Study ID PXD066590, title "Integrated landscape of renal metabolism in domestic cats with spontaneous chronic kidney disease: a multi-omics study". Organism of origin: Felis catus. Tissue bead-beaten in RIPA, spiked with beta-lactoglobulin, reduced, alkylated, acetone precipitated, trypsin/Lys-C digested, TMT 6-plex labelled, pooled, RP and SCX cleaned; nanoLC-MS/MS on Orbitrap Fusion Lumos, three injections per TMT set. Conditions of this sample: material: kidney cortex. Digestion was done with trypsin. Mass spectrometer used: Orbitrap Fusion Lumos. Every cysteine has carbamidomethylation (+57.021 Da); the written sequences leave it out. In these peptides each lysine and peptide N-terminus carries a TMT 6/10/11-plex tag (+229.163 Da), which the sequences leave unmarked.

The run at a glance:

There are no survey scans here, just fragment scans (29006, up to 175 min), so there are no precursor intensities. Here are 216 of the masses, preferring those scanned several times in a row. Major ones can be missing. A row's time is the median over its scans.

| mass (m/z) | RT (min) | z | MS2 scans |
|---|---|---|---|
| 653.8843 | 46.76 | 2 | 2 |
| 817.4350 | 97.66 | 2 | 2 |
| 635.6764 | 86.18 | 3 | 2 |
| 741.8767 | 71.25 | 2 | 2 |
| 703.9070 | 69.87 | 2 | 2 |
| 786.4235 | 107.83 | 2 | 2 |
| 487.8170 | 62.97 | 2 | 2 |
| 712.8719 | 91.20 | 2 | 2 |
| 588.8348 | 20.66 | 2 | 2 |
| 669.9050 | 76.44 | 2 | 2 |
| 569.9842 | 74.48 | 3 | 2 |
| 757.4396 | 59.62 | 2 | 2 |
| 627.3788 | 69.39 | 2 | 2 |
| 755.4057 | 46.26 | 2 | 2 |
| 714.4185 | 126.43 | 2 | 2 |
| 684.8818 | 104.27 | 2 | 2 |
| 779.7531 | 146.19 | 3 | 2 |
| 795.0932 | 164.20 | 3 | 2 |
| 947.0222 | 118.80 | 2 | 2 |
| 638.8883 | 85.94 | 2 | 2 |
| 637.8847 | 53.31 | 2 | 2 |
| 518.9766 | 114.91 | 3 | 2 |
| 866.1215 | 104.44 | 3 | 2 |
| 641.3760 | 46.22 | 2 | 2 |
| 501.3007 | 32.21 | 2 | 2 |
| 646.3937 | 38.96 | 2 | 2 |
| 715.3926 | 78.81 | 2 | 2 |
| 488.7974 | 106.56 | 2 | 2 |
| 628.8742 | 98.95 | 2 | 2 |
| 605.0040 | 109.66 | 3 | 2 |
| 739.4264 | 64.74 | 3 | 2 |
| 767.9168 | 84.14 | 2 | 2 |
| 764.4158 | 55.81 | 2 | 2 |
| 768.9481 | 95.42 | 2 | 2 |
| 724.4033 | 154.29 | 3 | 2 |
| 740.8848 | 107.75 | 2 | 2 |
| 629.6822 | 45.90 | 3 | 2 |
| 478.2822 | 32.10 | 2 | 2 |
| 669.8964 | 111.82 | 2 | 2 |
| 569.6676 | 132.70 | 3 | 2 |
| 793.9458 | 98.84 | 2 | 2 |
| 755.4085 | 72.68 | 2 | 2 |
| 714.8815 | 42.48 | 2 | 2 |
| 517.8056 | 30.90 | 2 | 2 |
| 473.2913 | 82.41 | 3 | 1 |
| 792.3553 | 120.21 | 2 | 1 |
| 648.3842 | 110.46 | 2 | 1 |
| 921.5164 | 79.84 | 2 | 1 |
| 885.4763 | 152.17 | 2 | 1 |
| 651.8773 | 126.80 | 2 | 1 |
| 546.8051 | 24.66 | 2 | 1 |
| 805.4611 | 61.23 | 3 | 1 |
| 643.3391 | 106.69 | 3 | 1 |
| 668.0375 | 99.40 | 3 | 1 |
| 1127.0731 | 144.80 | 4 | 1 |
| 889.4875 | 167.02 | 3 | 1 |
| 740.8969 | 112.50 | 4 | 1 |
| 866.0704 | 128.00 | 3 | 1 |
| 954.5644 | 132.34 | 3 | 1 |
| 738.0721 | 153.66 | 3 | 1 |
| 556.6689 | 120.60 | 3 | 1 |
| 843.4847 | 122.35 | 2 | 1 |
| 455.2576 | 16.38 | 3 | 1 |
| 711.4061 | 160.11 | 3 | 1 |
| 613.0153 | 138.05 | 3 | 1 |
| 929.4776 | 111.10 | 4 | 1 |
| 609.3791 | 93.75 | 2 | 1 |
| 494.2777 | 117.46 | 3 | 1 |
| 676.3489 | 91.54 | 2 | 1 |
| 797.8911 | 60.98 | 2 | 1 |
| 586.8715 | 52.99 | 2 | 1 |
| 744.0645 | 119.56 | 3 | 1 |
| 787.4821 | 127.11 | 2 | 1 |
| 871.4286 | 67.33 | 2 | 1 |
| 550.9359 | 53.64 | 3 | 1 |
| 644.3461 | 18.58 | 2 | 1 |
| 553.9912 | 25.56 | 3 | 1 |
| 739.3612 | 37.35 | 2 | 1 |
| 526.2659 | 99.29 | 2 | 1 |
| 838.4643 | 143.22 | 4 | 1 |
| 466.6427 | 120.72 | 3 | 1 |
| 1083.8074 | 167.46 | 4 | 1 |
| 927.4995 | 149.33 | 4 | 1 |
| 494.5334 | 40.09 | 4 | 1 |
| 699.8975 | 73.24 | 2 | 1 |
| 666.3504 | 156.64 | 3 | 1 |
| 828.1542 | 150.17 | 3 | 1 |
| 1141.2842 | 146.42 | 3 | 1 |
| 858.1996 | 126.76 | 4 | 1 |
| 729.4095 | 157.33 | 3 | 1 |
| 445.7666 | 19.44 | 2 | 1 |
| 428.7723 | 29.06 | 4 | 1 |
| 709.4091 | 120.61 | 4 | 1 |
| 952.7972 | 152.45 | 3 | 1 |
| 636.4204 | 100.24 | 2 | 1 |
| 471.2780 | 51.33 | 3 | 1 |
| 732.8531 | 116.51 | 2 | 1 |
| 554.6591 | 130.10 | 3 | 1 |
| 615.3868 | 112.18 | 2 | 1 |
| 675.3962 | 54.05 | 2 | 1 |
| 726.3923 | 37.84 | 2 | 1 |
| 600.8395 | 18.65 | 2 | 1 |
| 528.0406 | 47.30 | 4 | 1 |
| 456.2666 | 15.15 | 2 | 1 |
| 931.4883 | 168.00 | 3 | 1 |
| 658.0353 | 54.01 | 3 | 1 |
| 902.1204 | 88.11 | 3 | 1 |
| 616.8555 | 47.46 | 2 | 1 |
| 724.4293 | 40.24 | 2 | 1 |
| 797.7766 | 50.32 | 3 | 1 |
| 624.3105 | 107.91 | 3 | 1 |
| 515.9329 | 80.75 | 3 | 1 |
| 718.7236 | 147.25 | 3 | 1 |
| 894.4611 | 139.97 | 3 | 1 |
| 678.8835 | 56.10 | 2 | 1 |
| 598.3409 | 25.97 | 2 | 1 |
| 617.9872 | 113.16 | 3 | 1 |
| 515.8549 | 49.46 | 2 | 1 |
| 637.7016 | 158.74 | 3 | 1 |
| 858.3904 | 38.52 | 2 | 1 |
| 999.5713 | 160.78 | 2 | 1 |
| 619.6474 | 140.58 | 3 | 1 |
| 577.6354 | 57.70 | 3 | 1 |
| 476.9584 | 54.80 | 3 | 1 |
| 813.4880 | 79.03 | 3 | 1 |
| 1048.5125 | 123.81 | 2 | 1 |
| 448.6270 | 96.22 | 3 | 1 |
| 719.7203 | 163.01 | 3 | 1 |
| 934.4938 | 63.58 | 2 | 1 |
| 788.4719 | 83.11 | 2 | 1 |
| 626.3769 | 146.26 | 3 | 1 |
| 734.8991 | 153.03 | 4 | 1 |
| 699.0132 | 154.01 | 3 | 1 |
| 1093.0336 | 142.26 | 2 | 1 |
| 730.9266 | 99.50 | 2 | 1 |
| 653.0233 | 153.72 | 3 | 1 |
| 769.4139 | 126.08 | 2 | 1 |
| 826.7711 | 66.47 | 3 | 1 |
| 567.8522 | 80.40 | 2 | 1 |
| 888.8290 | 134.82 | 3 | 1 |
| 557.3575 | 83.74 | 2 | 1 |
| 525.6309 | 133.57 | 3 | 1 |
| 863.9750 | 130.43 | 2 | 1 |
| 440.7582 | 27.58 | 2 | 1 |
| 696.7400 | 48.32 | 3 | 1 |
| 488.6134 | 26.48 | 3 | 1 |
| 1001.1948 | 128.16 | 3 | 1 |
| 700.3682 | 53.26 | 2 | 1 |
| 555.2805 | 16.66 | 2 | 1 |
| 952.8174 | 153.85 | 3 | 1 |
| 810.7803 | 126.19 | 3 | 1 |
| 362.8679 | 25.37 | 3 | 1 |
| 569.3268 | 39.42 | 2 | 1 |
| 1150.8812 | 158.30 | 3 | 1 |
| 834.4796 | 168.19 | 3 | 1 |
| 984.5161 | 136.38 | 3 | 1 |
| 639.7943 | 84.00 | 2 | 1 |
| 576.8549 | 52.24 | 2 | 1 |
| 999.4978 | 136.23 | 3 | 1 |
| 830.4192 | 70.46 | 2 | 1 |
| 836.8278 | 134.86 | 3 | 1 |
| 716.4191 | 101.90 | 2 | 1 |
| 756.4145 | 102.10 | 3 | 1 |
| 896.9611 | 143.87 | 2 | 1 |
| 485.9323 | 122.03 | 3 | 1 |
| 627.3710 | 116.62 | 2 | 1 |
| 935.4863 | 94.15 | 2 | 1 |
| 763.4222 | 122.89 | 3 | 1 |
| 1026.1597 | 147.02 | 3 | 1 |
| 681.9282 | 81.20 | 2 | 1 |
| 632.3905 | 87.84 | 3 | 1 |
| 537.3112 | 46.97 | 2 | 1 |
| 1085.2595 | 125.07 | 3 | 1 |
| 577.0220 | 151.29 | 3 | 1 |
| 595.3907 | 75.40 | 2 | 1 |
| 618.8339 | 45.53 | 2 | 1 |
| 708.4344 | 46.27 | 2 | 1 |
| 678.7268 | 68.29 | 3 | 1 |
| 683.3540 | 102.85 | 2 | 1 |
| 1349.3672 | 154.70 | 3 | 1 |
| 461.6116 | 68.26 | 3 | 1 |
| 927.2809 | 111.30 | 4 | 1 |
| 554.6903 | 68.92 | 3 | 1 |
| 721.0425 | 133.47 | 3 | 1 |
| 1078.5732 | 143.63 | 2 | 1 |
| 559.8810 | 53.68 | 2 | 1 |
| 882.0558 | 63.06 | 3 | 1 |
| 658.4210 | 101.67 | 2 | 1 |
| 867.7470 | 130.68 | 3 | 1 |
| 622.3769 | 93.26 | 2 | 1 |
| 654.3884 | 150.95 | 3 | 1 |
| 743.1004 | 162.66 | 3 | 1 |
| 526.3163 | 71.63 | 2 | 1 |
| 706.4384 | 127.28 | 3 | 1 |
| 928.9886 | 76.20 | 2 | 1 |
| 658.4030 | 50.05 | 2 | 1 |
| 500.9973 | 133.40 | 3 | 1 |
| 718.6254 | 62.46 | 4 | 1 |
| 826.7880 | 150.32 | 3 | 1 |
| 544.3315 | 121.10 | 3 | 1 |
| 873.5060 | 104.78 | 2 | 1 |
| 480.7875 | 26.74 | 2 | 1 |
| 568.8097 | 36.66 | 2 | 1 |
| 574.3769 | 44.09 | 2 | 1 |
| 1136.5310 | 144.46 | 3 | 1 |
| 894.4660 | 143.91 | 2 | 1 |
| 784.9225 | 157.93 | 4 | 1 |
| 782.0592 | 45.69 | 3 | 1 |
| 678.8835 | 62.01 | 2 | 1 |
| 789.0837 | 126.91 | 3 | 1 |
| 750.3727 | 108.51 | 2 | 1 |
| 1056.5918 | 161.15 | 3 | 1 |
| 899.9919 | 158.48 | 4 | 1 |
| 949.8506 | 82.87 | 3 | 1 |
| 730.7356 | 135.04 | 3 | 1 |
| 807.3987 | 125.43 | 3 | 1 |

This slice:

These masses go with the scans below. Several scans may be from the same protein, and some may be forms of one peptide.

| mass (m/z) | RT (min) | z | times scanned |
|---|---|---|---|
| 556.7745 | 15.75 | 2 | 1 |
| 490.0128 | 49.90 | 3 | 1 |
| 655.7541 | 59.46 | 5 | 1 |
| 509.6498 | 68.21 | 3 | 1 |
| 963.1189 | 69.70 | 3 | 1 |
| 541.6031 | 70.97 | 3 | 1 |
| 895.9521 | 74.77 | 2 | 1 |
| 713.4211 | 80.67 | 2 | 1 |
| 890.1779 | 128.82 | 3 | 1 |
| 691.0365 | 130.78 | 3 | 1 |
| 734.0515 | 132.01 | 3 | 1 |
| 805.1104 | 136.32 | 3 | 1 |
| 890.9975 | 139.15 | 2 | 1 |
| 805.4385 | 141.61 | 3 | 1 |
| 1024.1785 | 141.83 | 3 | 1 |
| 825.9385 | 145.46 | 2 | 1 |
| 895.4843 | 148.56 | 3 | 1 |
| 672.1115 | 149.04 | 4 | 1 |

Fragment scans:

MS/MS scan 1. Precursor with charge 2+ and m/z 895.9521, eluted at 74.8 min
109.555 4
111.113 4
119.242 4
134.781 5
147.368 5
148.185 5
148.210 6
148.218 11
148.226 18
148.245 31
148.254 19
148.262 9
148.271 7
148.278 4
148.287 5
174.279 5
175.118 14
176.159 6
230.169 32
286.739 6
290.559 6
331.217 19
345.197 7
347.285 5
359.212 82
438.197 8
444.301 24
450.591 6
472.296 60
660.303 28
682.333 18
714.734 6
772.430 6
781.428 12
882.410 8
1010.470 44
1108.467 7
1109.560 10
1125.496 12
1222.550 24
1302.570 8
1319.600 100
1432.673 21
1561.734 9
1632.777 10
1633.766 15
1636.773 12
Best match: ELPPDQAEYCIAR
Certainty: 0.99
Protein: Actinin alpha 4 (ACTN4, A0ABI8AA22)
Peak annotations: [(175.118, "y1+"), (230.169, "tag ion"), (331.217, "a1+"), (359.212, "b1+"), (438.197, "int(PPDQ)"), (444.301, "a2+"), (472.296, "b2+"), (660.303, "y11++"), (682.333, "y5+"), (781.428, "b5+"), (882.410, "y7+"), (1010.470, "y8+"), (1108.467, "y9-NH3+"), (1109.560, "b8+"), (1125.496, "y9+"), (1222.550, "y10+"), (1302.570, "y11-NH3+"), (1319.600, "y11+")]

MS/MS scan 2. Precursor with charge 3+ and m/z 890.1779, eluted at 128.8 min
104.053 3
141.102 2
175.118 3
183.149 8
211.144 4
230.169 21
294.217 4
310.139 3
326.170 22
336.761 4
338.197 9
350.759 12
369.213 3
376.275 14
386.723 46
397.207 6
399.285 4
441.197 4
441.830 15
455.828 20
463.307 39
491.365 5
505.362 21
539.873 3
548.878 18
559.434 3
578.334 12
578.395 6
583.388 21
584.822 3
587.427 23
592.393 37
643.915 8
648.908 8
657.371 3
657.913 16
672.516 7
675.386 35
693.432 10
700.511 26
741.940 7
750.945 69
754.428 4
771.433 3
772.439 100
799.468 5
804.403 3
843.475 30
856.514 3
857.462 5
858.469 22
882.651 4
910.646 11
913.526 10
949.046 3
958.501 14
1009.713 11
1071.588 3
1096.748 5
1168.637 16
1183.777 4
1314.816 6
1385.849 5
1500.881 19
Best match: KIPIVSSMADPLDAPPDSK
Certainty: 0.99
Protein: PDZ domain-containing protein (PDZK1, A0ABI7ZKX1)
Peak annotations: [(104.053, "immonium M"), (183.149, "int(IP-CO)"), (211.144, "int(IP)"), (230.169, "tag ion"), (294.217, "b1++"), (310.139, "int(PPD)"), (326.170, "int(DPL)"), (338.197, "y4++"), (350.759, "b2++"), (376.275, "y1+"), (386.723, "y5++"), (397.207, "int(ADPL)"), (399.285, "b3++"), (441.197, "int(DPLD)"), (455.828, "b4++"), (463.307, "y2+"), (505.362, "b5++"), (539.873, "b6-H2O++"), (548.878, "b6++"), (559.434, "a1+"), (578.334, "y3+"), (583.388, "b7-H2O++"), (584.822, "y9++"), (587.427, "b1+"), (592.393, "b7++"), (648.908, "b8-H2O++"), (657.371, "y4-H2O+"), (657.913, "b8++"), (672.516, "a2+"), (675.386, "y4+"), (693.432, "b9++"), (700.511, "b2+"), (741.940, "b10-H2O++"), (750.945, "b10++"), (754.428, "y5-H2O+"), (772.439, "y5+"), (799.468, "b11++"), (843.475, "y6+"), (882.651, "a4+"), (910.646, "b4+"), (913.526, "b13++"), (949.046, "b14++"), (958.501, "y7+"), (1009.713, "b5+"), (1071.588, "y8+"), (1096.748, "b6+"), (1168.637, "y9+"), (1183.777, "b7+"), (1314.816, "b8+"), (1385.849, "b9+"), (1500.881, "b10+")]

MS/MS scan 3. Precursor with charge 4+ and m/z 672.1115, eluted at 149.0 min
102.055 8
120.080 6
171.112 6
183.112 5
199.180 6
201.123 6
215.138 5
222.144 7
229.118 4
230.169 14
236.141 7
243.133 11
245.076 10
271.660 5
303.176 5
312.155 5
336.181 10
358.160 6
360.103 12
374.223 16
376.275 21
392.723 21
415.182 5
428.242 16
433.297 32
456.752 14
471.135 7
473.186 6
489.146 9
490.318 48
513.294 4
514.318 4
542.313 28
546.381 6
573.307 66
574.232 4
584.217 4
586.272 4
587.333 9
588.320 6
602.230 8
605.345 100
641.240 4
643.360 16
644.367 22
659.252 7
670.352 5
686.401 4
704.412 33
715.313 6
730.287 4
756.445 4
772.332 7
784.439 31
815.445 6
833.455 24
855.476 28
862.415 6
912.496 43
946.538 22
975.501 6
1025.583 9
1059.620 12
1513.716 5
Best match: GSPAELAGLEDEDIIIEVN[+0.9840]GGK
Certainty: 0.99
Protein: PDZ domain-containing protein (PDZK1, A0ABI7ZKX1)
Peak annotations: [(102.055, "immonium E"), (171.112, "int(GL)"), (201.123, "int(DI-CO)"), (215.138, "int(EL-CO)"), (229.118, "int(DI)"), (230.169, "tag ion"), (243.133, "int(EL)"), (245.076, "int(ED)"), (303.176, "y4++"), (358.160, "int(LED)"), (360.103, "int(DED)"), (374.223, "b2+"), (376.275, "y1+"), (415.182, "int(GLED)"), (433.297, "y2+"), (473.186, "int(DEDI)"), (489.146, "int(EDED)"), (490.318, "y3+"), (514.318, "a4+"), (542.313, "b4+"), (587.333, "y4-H2O+"), (588.320, "y4-NH3+"), (605.345, "y4+"), (644.367, "y10++"), (704.412, "y5+"), (756.445, "a6+"), (784.439, "b6+"), (815.445, "y6-H2O+"), (833.455, "y6+"), (855.476, "b7+"), (912.496, "b8+"), (946.538, "y7+"), (1025.583, "b9+"), (1059.620, "y8+"), (1513.716, "b13+")]

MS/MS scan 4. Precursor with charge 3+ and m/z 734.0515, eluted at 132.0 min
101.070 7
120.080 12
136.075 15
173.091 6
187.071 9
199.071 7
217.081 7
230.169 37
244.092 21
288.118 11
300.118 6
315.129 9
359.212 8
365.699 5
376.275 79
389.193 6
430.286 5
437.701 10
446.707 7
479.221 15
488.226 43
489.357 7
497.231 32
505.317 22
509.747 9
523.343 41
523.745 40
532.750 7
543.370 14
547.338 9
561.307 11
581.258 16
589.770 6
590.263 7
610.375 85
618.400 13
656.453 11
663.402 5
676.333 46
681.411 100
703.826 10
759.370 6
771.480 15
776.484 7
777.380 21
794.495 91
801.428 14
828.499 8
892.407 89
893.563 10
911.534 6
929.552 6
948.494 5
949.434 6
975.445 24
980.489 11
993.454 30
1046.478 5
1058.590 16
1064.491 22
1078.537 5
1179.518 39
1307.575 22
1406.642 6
Best match: ETTDTDTADQVIASFK
Certainty: 0.99
Protein: Actinin alpha 4 (ACTN4, A0ABI8AA22)
Peak annotations: [(101.070, "immonium Q"), (120.080, "immonium F"), (173.091, "int(TA)"), (187.071, "int(AD)"), (199.071, "int(TD-H2O)"), (217.081, "int(TD)"), (230.169, "tag ion"), (244.092, "int(DQ)"), (288.118, "int(DTA)"), (315.129, "int(ADQ)"), (359.212, "b1+"), (376.275, "y1+"), (523.343, "y2+"), (561.307, "b3+"), (610.375, "y3+"), (663.402, "y4-H2O+"), (676.333, "b4+"), (681.411, "y4+"), (759.370, "b5-H2O+"), (776.484, "y5-H2O+"), (777.380, "b5+"), (794.495, "y5+"), (892.407, "b6+"), (893.563, "y6+"), (975.445, "b7-H2O+"), (993.454, "b7+"), (1046.478, "b8-H2O+"), (1064.491, "b8+"), (1179.518, "b9+"), (1307.575, "b10+"), (1406.642, "b11+")]

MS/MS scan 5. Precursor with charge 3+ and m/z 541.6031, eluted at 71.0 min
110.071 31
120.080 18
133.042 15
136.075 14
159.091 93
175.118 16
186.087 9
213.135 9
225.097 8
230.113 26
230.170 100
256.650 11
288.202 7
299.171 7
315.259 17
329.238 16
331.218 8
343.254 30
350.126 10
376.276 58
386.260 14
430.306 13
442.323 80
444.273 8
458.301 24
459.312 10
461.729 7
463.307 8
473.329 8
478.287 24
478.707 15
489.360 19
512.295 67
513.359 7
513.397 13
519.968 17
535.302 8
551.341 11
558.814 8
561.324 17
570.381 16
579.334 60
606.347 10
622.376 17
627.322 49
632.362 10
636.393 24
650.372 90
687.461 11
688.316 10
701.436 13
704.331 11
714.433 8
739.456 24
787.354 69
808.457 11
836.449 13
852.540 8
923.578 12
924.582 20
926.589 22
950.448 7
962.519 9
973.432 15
Best match: TFTAWCN[+0.9840]SHLR
Certainty: 0.99
Protein: Actinin alpha 4 (ACTN4, A0ABI8AA22)
Peak annotations: [(110.071, "immonium H"), (120.080, "immonium F"), (133.042, "immonium C(cam)"), (159.091, "immonium W"), (175.118, "y1+"), (213.135, "y3++"), (225.097, "int(SH)"), (230.170, "tag ion"), (256.650, "y4++"), (288.202, "y2+"), (331.218, "b1+"), (478.287, "b2+"), (478.707, "y7-NH3++"), (512.295, "y4+"), (551.341, "a3+"), (561.324, "b3-H2O+"), (579.334, "b3+"), (622.376, "a4+"), (627.322, "y5+"), (632.362, "b4-H2O+"), (650.372, "b4+"), (787.354, "y6+"), (808.457, "a5+"), (836.449, "b5+"), (973.432, "y7+")]

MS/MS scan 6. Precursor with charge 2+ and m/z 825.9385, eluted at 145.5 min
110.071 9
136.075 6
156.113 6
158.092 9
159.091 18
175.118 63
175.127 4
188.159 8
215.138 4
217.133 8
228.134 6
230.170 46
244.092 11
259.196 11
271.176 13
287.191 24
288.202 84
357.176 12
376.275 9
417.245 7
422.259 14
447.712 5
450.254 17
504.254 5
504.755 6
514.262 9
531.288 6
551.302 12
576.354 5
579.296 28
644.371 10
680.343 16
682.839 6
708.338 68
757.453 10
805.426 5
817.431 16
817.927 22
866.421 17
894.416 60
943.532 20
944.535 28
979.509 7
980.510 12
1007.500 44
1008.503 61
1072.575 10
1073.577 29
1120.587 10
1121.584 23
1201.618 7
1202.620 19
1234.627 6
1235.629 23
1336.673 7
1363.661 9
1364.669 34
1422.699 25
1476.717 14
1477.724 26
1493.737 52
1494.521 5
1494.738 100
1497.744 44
Best match: GYEEWLLNEIR
Certainty: 0.99
Protein: Actinin alpha 4 (ACTN4, A0ABI8AA22)
Peak annotations: [(136.075, "immonium Y"), (158.092, "y1-NH3+"), (159.091, "immonium W"), (175.118, "y1+"), (228.134, "int(LN)"), (230.170, "tag ion"), (244.092, "int(NE)"), (259.196, "a1+"), (271.176, "y2-NH3+"), (287.191, "b1+"), (288.202, "y2+"), (357.176, "int(LNE)"), (417.245, "y3+"), (422.259, "a2+"), (450.254, "b2+"), (514.262, "y4-NH3+"), (531.288, "y4+"), (551.302, "a3+"), (579.296, "b3+"), (644.371, "y5+"), (680.343, "a4+"), (682.839, "y10++"), (708.338, "b4+"), (757.453, "y6+"), (866.421, "a5+"), (894.416, "b5+"), (943.532, "y7+"), (979.509, "a6+"), (1007.500, "b6+"), (1072.575, "y8+"), (1120.587, "b7+"), (1201.618, "y9+"), (1234.627, "b8+"), (1363.661, "b9+"), (1364.669, "y10+")]

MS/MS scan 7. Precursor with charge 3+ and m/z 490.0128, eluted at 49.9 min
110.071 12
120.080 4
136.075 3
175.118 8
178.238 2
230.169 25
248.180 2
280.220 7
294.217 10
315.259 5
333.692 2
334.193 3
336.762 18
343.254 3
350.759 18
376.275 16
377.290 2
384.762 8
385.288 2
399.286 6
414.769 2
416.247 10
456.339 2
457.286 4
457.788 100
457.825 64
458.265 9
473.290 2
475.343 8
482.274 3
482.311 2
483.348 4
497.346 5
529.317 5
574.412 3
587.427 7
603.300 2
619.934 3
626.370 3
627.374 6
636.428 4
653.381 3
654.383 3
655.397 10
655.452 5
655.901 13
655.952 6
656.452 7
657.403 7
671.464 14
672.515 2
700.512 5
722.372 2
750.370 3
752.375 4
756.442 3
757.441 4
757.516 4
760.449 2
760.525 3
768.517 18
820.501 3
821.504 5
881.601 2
Best match: KLPPVVK
Certainty: 0.99
Protein: PDZ domain-containing protein (PDZK1, A0ABI7ZKX1)
Peak annotations: [(230.169, "tag ion"), (294.217, "b1++"), (350.759, "b2++"), (376.275, "y1+"), (384.762, "y5++"), (399.286, "b3++"), (475.343, "y2+"), (497.346, "b5++"), (574.412, "y3+"), (587.427, "b1+"), (671.464, "y4+"), (672.515, "a2+"), (700.512, "b2+"), (768.517, "y5+"), (881.601, "y6+")]

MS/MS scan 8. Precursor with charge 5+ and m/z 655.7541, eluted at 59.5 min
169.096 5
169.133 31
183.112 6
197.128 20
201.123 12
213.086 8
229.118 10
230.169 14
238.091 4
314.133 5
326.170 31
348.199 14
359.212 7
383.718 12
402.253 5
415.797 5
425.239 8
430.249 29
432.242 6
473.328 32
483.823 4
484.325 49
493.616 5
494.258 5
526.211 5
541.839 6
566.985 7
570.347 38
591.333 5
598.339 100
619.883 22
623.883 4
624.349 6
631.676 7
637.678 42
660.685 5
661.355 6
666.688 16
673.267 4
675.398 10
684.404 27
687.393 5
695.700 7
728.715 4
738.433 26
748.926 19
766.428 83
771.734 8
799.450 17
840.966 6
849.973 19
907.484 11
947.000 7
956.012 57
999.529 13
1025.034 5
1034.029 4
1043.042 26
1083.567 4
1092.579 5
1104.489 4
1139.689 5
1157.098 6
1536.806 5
Best match: EAPAPAPVEVSSPDTTEEVGDHKPK
Certainty: 0.99
Protein: PDZ domain-containing protein (PDZK1, A0ABI7ZKX1)
Peak annotations: [(169.096, "int(AP)"), (169.133, "int(PV-CO)"), (197.128, "int(PV)"), (201.123, "int(VE-CO)"), (213.086, "int(PD)"), (229.118, "int(VE)"), (230.169, "tag ion"), (314.133, "int(PDT)"), (326.170, "int(PVE)"), (359.212, "b1+"), (402.253, "a2+"), (415.797, "y3++"), (425.239, "int(PVEV)"), (430.249, "b2+"), (473.328, "y2+"), (484.325, "y4++"), (494.258, "int(PAPVE)"), (541.839, "y5++"), (566.985, "y11+++"), (570.347, "y6++"), (598.339, "b4+"), (619.883, "y7++"), (637.678, "y13+++"), (666.688, "y14+++"), (673.267, "int(PDTTEE)"), (675.398, "y8-H2O++"), (684.404, "y8++"), (695.700, "y15+++"), (728.715, "y16+++"), (738.433, "a6+"), (748.926, "y9++"), (766.428, "b6+"), (771.734, "y17+++"), (799.450, "y10++"), (840.966, "y11-H2O++"), (849.973, "y11++"), (907.484, "y12++"), (947.000, "y13-H2O++"), (956.012, "y13++"), (999.529, "y14++"), (1043.042, "y15++"), (1083.567, "y16-H2O++"), (1092.579, "y16++"), (1139.689, "y6+"), (1157.098, "y17++")]

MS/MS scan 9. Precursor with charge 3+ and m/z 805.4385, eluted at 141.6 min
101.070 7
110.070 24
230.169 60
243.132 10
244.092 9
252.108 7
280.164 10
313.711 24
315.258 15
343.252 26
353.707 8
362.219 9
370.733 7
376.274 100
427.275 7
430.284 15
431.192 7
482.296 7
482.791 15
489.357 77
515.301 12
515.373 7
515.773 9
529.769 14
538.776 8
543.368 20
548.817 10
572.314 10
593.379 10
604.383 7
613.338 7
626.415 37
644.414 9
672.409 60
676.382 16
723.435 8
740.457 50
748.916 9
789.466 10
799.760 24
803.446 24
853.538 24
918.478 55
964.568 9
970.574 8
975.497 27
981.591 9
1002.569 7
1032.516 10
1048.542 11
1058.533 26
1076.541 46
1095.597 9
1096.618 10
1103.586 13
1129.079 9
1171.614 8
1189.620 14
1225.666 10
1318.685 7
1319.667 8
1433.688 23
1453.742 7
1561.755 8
Best match: ISIEMN[+0.9840]GTLEDQLNHLK
Certainty: 0.99
Protein: Actinin alpha 4 (ACTN4, A0ABI8AA22)
Peak annotations: [(101.070, "immonium Q"), (110.070, "immonium H"), (230.169, "tag ion"), (243.132, "int(IE)"), (244.092, "int(DQ)"), (252.108, "int(NH)"), (313.711, "y3++"), (315.258, "a1+"), (343.252, "b1+"), (362.219, "y4-NH3++"), (370.733, "y4++"), (376.274, "y1+"), (427.275, "y5++"), (430.284, "b2+"), (482.791, "y6-NH3++"), (489.357, "y2+"), (515.373, "a3+"), (543.368, "b3+"), (548.817, "y7++"), (613.338, "y8++"), (626.415, "y3+"), (644.414, "a4+"), (672.409, "b4+"), (723.435, "y4-NH3+"), (740.457, "y4+"), (748.916, "y11++"), (799.760, "parent-NH3+++"), (803.446, "b5+"), (853.538, "y5+"), (918.478, "b6+"), (964.568, "y6-NH3+"), (975.497, "b7+"), (981.591, "y6+"), (1048.542, "a8+"), (1058.533, "b8-H2O+"), (1076.541, "b8+"), (1096.618, "y7+"), (1171.614, "b9-H2O+"), (1189.620, "b9+"), (1225.666, "y8+"), (1433.688, "b11+"), (1561.755, "b12+")]

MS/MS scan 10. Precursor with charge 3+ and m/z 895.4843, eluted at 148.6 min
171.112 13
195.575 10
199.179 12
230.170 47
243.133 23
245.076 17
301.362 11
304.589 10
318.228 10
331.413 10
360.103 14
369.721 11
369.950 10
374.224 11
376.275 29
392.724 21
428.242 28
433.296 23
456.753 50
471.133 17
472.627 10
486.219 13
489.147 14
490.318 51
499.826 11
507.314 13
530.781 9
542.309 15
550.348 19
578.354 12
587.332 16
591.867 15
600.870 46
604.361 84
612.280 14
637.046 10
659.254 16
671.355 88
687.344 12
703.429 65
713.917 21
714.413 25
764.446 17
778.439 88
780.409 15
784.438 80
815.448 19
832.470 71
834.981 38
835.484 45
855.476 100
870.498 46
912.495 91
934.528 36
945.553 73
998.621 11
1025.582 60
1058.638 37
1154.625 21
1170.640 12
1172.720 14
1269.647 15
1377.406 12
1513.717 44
Against scan 3, the neutral mass is about 0.99 Da lighter. The peaks in common include that scan's b6+, b7+, b8+, b9+, b13+, y1+, y2+ and y3+. Moved by the same mass: that scan's y4+ to 604.361, y5+ to 703.429, y6+ to 832.470, y7+ to 945.553, y8+ to 1058.638.
Best match: GSPAELAGLEDEDIIIEVNGGK
Certainty: 0.99
Protein: PDZ domain-containing protein (PDZK1, A0ABI7ZKX1)
Peak annotations: [(171.112, "int(GL)"), (230.170, "tag ion"), (243.133, "int(EL)"), (245.076, "int(ED)"), (360.103, "int(DED)"), (374.224, "b2+"), (376.275, "y1+"), (433.296, "y2+"), (489.147, "int(EDED)"), (490.318, "y3+"), (542.309, "b4+"), (587.332, "y4-NH3+"), (604.361, "y4+"), (671.355, "b5+"), (703.429, "y5+"), (784.438, "b6+"), (815.448, "y6-NH3+"), (832.470, "y6+"), (855.476, "b7+"), (912.495, "b8+"), (945.553, "y7+"), (1025.582, "b9+"), (1058.638, "y8+"), (1154.625, "b10+"), (1269.647, "b11+"), (1513.717, "b13+")]

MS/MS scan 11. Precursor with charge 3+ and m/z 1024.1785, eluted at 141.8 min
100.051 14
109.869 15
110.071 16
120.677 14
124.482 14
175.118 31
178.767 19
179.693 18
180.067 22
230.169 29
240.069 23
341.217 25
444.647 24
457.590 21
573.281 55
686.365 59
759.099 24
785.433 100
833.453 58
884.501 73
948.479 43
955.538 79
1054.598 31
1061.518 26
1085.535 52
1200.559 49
Best match: NNDLVVAVN[+0.9840]GESVESLDHDSVVEMIR
Certainty: 0.90
Protein: PDZ domain-containing protein (PDZK1, A0ABI7ZKX1)
Peak annotations: [(110.071, "immonium H"), (175.118, "y1+"), (230.169, "tag ion"), (573.281, "b3+"), (686.365, "b4+"), (785.433, "b5+"), (833.453, "y7+"), (884.501, "b6+"), (948.479, "y8+"), (955.538, "b7+"), (1054.598, "b8+"), (1085.535, "y9+"), (1200.559, "y10+")]

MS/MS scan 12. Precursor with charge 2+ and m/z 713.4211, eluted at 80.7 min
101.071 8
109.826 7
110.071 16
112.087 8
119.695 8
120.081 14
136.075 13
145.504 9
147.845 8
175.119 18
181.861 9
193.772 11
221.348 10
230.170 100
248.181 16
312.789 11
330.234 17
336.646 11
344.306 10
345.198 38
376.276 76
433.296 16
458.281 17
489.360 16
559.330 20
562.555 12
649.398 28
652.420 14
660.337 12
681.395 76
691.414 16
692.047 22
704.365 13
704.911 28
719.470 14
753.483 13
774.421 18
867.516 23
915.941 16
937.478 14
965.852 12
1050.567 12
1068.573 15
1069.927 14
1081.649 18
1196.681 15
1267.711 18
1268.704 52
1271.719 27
Best match: DLTNTYLK
Certainty: 0.99
Protein: Glycylpeptide N-tetradecanoyltransferase (NMT2, A0ABI7XHE7)
Peak annotations: [(136.075, "immonium Y"), (230.170, "tag ion"), (345.198, "b1+"), (376.276, "y1+"), (458.281, "b2+"), (489.360, "y2+"), (559.330, "b3+"), (652.420, "y3+"), (704.911, "parent-NH3++"), (774.421, "b5+"), (867.516, "y5+"), (937.478, "b6+"), (1050.567, "b7+"), (1081.649, "y7+")]

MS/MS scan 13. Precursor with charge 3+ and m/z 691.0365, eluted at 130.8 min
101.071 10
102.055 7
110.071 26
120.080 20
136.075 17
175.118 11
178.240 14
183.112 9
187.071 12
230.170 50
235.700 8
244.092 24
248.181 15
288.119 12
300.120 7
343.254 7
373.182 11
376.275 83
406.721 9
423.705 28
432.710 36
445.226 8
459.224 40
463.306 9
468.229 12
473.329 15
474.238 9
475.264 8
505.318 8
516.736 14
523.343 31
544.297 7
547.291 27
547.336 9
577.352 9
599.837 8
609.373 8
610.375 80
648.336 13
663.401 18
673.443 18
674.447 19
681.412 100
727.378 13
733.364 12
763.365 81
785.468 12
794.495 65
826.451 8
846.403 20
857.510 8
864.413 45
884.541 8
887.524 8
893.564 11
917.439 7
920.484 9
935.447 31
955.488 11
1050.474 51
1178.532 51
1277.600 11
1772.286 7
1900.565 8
Against scan 4, the neutral mass is about 129.04 Da lighter. Recurring here: that scan's y1+, y2+, y3+, y4+, y5+ and y6+. Moved by the same mass: that scan's b4+ to 547.291 (b3+ here), b5+ to 648.336 (b4+ here), b6+ to 763.365 (b5+ here), b7+ to 864.413 (b6+ here), b8+ to 935.447 (b7+ here).
Best match: TTDTDTADQVIASFK
Certainty: 0.99
Protein: Actinin alpha 4 (ACTN4, A0ABI8AA22)
Peak annotations: [(101.071, "immonium Q"), (120.080, "immonium F"), (187.071, "int(AD)"), (230.170, "tag ion"), (244.092, "int(DQ)"), (288.119, "int(DTA)"), (376.275, "y1+"), (523.343, "y2+"), (547.291, "b3+"), (610.375, "y3+"), (648.336, "b4+"), (663.401, "y4-H2O+"), (681.412, "y4+"), (763.365, "b5+"), (794.495, "y5+"), (846.403, "b6-H2O+"), (864.413, "b6+"), (893.564, "y6+"), (917.439, "b7-H2O+"), (935.447, "b7+"), (1050.474, "b8+"), (1178.532, "b9+"), (1277.600, "b10+")]

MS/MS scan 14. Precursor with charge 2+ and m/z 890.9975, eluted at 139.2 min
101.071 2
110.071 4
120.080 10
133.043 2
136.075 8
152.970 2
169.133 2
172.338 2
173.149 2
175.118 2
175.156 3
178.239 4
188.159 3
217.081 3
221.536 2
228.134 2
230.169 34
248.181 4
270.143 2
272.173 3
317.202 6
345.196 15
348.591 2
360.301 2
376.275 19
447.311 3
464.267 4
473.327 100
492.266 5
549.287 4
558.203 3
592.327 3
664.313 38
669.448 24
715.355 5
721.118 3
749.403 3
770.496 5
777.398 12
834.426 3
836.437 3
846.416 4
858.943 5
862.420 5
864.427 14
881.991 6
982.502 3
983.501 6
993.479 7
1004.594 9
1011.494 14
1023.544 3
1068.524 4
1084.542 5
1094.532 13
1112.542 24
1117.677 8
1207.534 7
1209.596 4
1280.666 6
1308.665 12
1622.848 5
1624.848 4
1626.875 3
Best match: DFGDLSFTPVPK
Certainty: 0.99
Protein: Arginase (ARG2, A0ABI7YR48)
Peak annotations: [(120.080, "immonium F"), (230.169, "tag ion"), (317.202, "a1+"), (345.196, "b1+"), (376.275, "y1+"), (464.267, "a2+"), (473.327, "y2+"), (492.266, "b2+"), (549.287, "b3+"), (664.313, "b4+"), (669.448, "y4+"), (749.403, "a5+"), (770.496, "y5+"), (777.398, "b5+"), (836.437, "a6+"), (846.416, "b6-H2O+"), (864.427, "b6+"), (881.991, "parent-H2O++"), (983.501, "a7+"), (993.479, "b7-H2O+"), (1004.594, "y7+"), (1011.494, "b7+"), (1084.542, "a8+"), (1094.532, "b8-H2O+"), (1112.542, "b8+"), (1117.677, "y8+"), (1209.596, "b9+"), (1280.666, "a10+"), (1308.665, "b10+")]

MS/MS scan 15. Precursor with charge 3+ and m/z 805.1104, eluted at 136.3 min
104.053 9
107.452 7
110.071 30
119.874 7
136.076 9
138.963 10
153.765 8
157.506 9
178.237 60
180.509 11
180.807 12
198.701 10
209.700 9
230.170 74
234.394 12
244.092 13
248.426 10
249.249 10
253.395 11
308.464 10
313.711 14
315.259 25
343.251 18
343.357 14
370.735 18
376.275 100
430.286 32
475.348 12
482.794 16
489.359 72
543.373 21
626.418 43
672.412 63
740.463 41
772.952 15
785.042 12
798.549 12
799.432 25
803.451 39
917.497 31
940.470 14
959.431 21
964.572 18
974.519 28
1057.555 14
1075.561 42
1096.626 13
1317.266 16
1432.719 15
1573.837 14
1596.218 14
Compared with scan 9, this peptide measures about 0.98 Da lighter. Recurring here: scan 9's b5+, y1+, y2+, y3+, y3++, y4+, y4++ and y7+. Moved by the same mass: that scan's b6+ to 917.497, b7+ to 974.519, b8+ to 1075.561, b11+ to 1432.719.
Best match: ISIEMNGTLEDQLNHLK
Certainty: 0.99
Protein: Actinin alpha 4 (ACTN4, A0ABI8AA22)
Peak annotations: [(104.053, "immonium M"), (110.071, "immonium H"), (230.170, "tag ion"), (244.092, "int(DQ)"), (313.711, "y3++"), (315.259, "a1+"), (343.251, "b1+"), (370.735, "y4++"), (376.275, "y1+"), (430.286, "b2+"), (482.794, "y6-NH3++"), (489.359, "y2+"), (543.373, "b3+"), (626.418, "y3+"), (672.412, "b4+"), (740.463, "y4+"), (799.432, "parent-NH3+++"), (803.451, "b5+"), (917.497, "b6+"), (964.572, "y6-NH3+"), (974.519, "b7+"), (1057.555, "b8-H2O+"), (1075.561, "b8+"), (1096.626, "y7+"), (1432.719, "b11+")]

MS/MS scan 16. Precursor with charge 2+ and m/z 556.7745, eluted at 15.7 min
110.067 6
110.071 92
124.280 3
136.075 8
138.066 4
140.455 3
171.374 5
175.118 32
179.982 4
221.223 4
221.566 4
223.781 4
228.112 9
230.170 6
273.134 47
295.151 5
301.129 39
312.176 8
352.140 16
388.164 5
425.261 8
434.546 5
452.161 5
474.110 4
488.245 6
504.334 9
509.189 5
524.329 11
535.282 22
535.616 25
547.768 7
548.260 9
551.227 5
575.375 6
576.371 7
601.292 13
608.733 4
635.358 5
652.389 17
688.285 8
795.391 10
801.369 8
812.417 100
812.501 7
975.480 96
Best match: unknown

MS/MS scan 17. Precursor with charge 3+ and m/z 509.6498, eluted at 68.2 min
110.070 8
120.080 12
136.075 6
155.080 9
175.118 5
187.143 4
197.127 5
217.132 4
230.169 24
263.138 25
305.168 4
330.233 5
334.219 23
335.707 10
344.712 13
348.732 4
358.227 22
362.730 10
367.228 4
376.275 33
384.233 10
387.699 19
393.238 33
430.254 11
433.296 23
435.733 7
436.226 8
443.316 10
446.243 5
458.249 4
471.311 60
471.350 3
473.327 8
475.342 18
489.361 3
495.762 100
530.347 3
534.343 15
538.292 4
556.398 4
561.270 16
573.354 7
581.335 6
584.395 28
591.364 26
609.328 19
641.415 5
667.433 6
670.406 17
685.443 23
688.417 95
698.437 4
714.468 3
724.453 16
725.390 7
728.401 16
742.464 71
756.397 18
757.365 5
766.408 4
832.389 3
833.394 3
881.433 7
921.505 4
Best match: GAILTGPPGTGK
Certainty: 0.99
Protein: AAA+ ATPase domain-containing protein (AFG3L2, A0ABI7W9F3)
Peak annotations: [(155.080, "int(GP)"), (230.169, "tag ion"), (330.233, "a2+"), (335.707, "y5-H2O++"), (344.712, "y5++"), (358.227, "b2+"), (376.275, "y1+"), (384.233, "y6-H2O++"), (393.238, "y6++"), (433.296, "y2+"), (443.316, "a3+"), (471.311, "b3+"), (534.343, "y3+"), (556.398, "a4+"), (573.354, "y4-H2O+"), (584.395, "b4+"), (591.364, "y4+"), (667.433, "b5-H2O+"), (670.406, "y5-H2O+"), (685.443, "b5+"), (688.417, "y5+"), (714.468, "a6+"), (724.453, "b6-H2O+"), (742.464, "b6+")]

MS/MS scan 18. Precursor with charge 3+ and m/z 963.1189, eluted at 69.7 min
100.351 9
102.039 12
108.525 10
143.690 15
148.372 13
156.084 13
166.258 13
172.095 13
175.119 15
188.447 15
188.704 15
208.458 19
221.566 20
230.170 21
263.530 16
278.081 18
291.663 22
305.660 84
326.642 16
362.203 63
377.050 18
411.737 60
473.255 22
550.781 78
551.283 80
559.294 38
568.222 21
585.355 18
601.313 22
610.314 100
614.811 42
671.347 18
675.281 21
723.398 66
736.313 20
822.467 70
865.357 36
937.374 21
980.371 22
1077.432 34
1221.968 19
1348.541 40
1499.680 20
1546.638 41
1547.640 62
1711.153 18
Best match: EGGHIVYDQLPTPSSPDESESEER
Certainty: 0.99
Protein: Arginase (ARG2, A0ABI7YR48)
Peak annotations: [(175.119, "y1+"), (230.170, "tag ion"), (305.660, "b4++"), (362.203, "b5++"), (411.737, "b6++"), (473.255, "b3+"), (550.781, "b8++"), (551.283, "b8++ M+1"), (610.314, "b4+"), (614.811, "b9++"), (671.347, "b10++"), (723.398, "b5+"), (736.313, "y6+"), (822.467, "b6+"), (865.357, "y7+"), (980.371, "y8+"), (1077.432, "y9+"), (1348.541, "y12+"), (1546.638, "y14+"), (1547.640, "y14+ M+1")]

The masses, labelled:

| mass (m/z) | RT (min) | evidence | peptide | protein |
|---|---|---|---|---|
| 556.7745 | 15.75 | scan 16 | not assigned | - |
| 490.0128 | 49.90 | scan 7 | KLPPVVK | PDZK1 |
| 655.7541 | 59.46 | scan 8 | EAPAPAPVEVSSPDTTEEVGDHKPK | PDZK1 |
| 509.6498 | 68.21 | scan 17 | GAILTGPPGTGK | AFG3L2 |
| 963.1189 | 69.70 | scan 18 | EGGHIVYDQLPTPSSPDESESEER | ARG2 |
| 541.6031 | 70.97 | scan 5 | TFTAWCN[+0.9840]SHLR | ACTN4 |
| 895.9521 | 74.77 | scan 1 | ELPPDQAEYCIAR | ACTN4 |
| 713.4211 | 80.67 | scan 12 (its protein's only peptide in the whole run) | DLTNTYLK | NMT2 (rests on one peptide) |
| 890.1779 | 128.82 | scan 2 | KIPIVSSMADPLDAPPDSK | PDZK1 |
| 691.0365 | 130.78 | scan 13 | TTDTDTADQVIASFK | ACTN4 |
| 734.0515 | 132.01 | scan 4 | ETTDTDTADQVIASFK | ACTN4 |
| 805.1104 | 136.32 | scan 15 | ISIEMNGTLEDQLNHLK | ACTN4 |
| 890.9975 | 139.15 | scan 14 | DFGDLSFTPVPK | ARG2 |
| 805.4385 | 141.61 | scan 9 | ISIEMN[+0.9840]GTLEDQLNHLK | ACTN4 |
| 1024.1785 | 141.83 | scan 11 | NNDLVVAVN[+0.9840]GESVESLDHDSVVEMIR | PDZK1 |
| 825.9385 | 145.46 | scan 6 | GYEEWLLNEIR | ACTN4 |
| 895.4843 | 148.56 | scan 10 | GSPAELAGLEDEDIIIEVNGGK | PDZK1 |
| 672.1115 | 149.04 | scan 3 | GSPAELAGLEDEDIIIEVN[+0.9840]GGK | PDZK1 |

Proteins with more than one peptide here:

- Scans 1, 4, 5, 6, 9, 13 and 15: 6 peptides of Actinin alpha 4 (ACTN4, A0ABI8AA22). These scans cover residues 168-178, 509-519, 788-804, 951-966 and 983-995 of its 1078 residues.
- Scans 2, 3, 7, 8, 10 and 11: 5 peptides of PDZ domain-containing protein (PDZK1, A0ABI7ZKX1). These scans cover residues 193-199, 359-384, 426-450, 482-503 and 540-558 of its 592 residues.
- Scans 14 and 18: 2 peptides of Arginase (ARG2, A0ABI7YR48). These scans cover residues 67-78 and 328-351 of its 354 residues.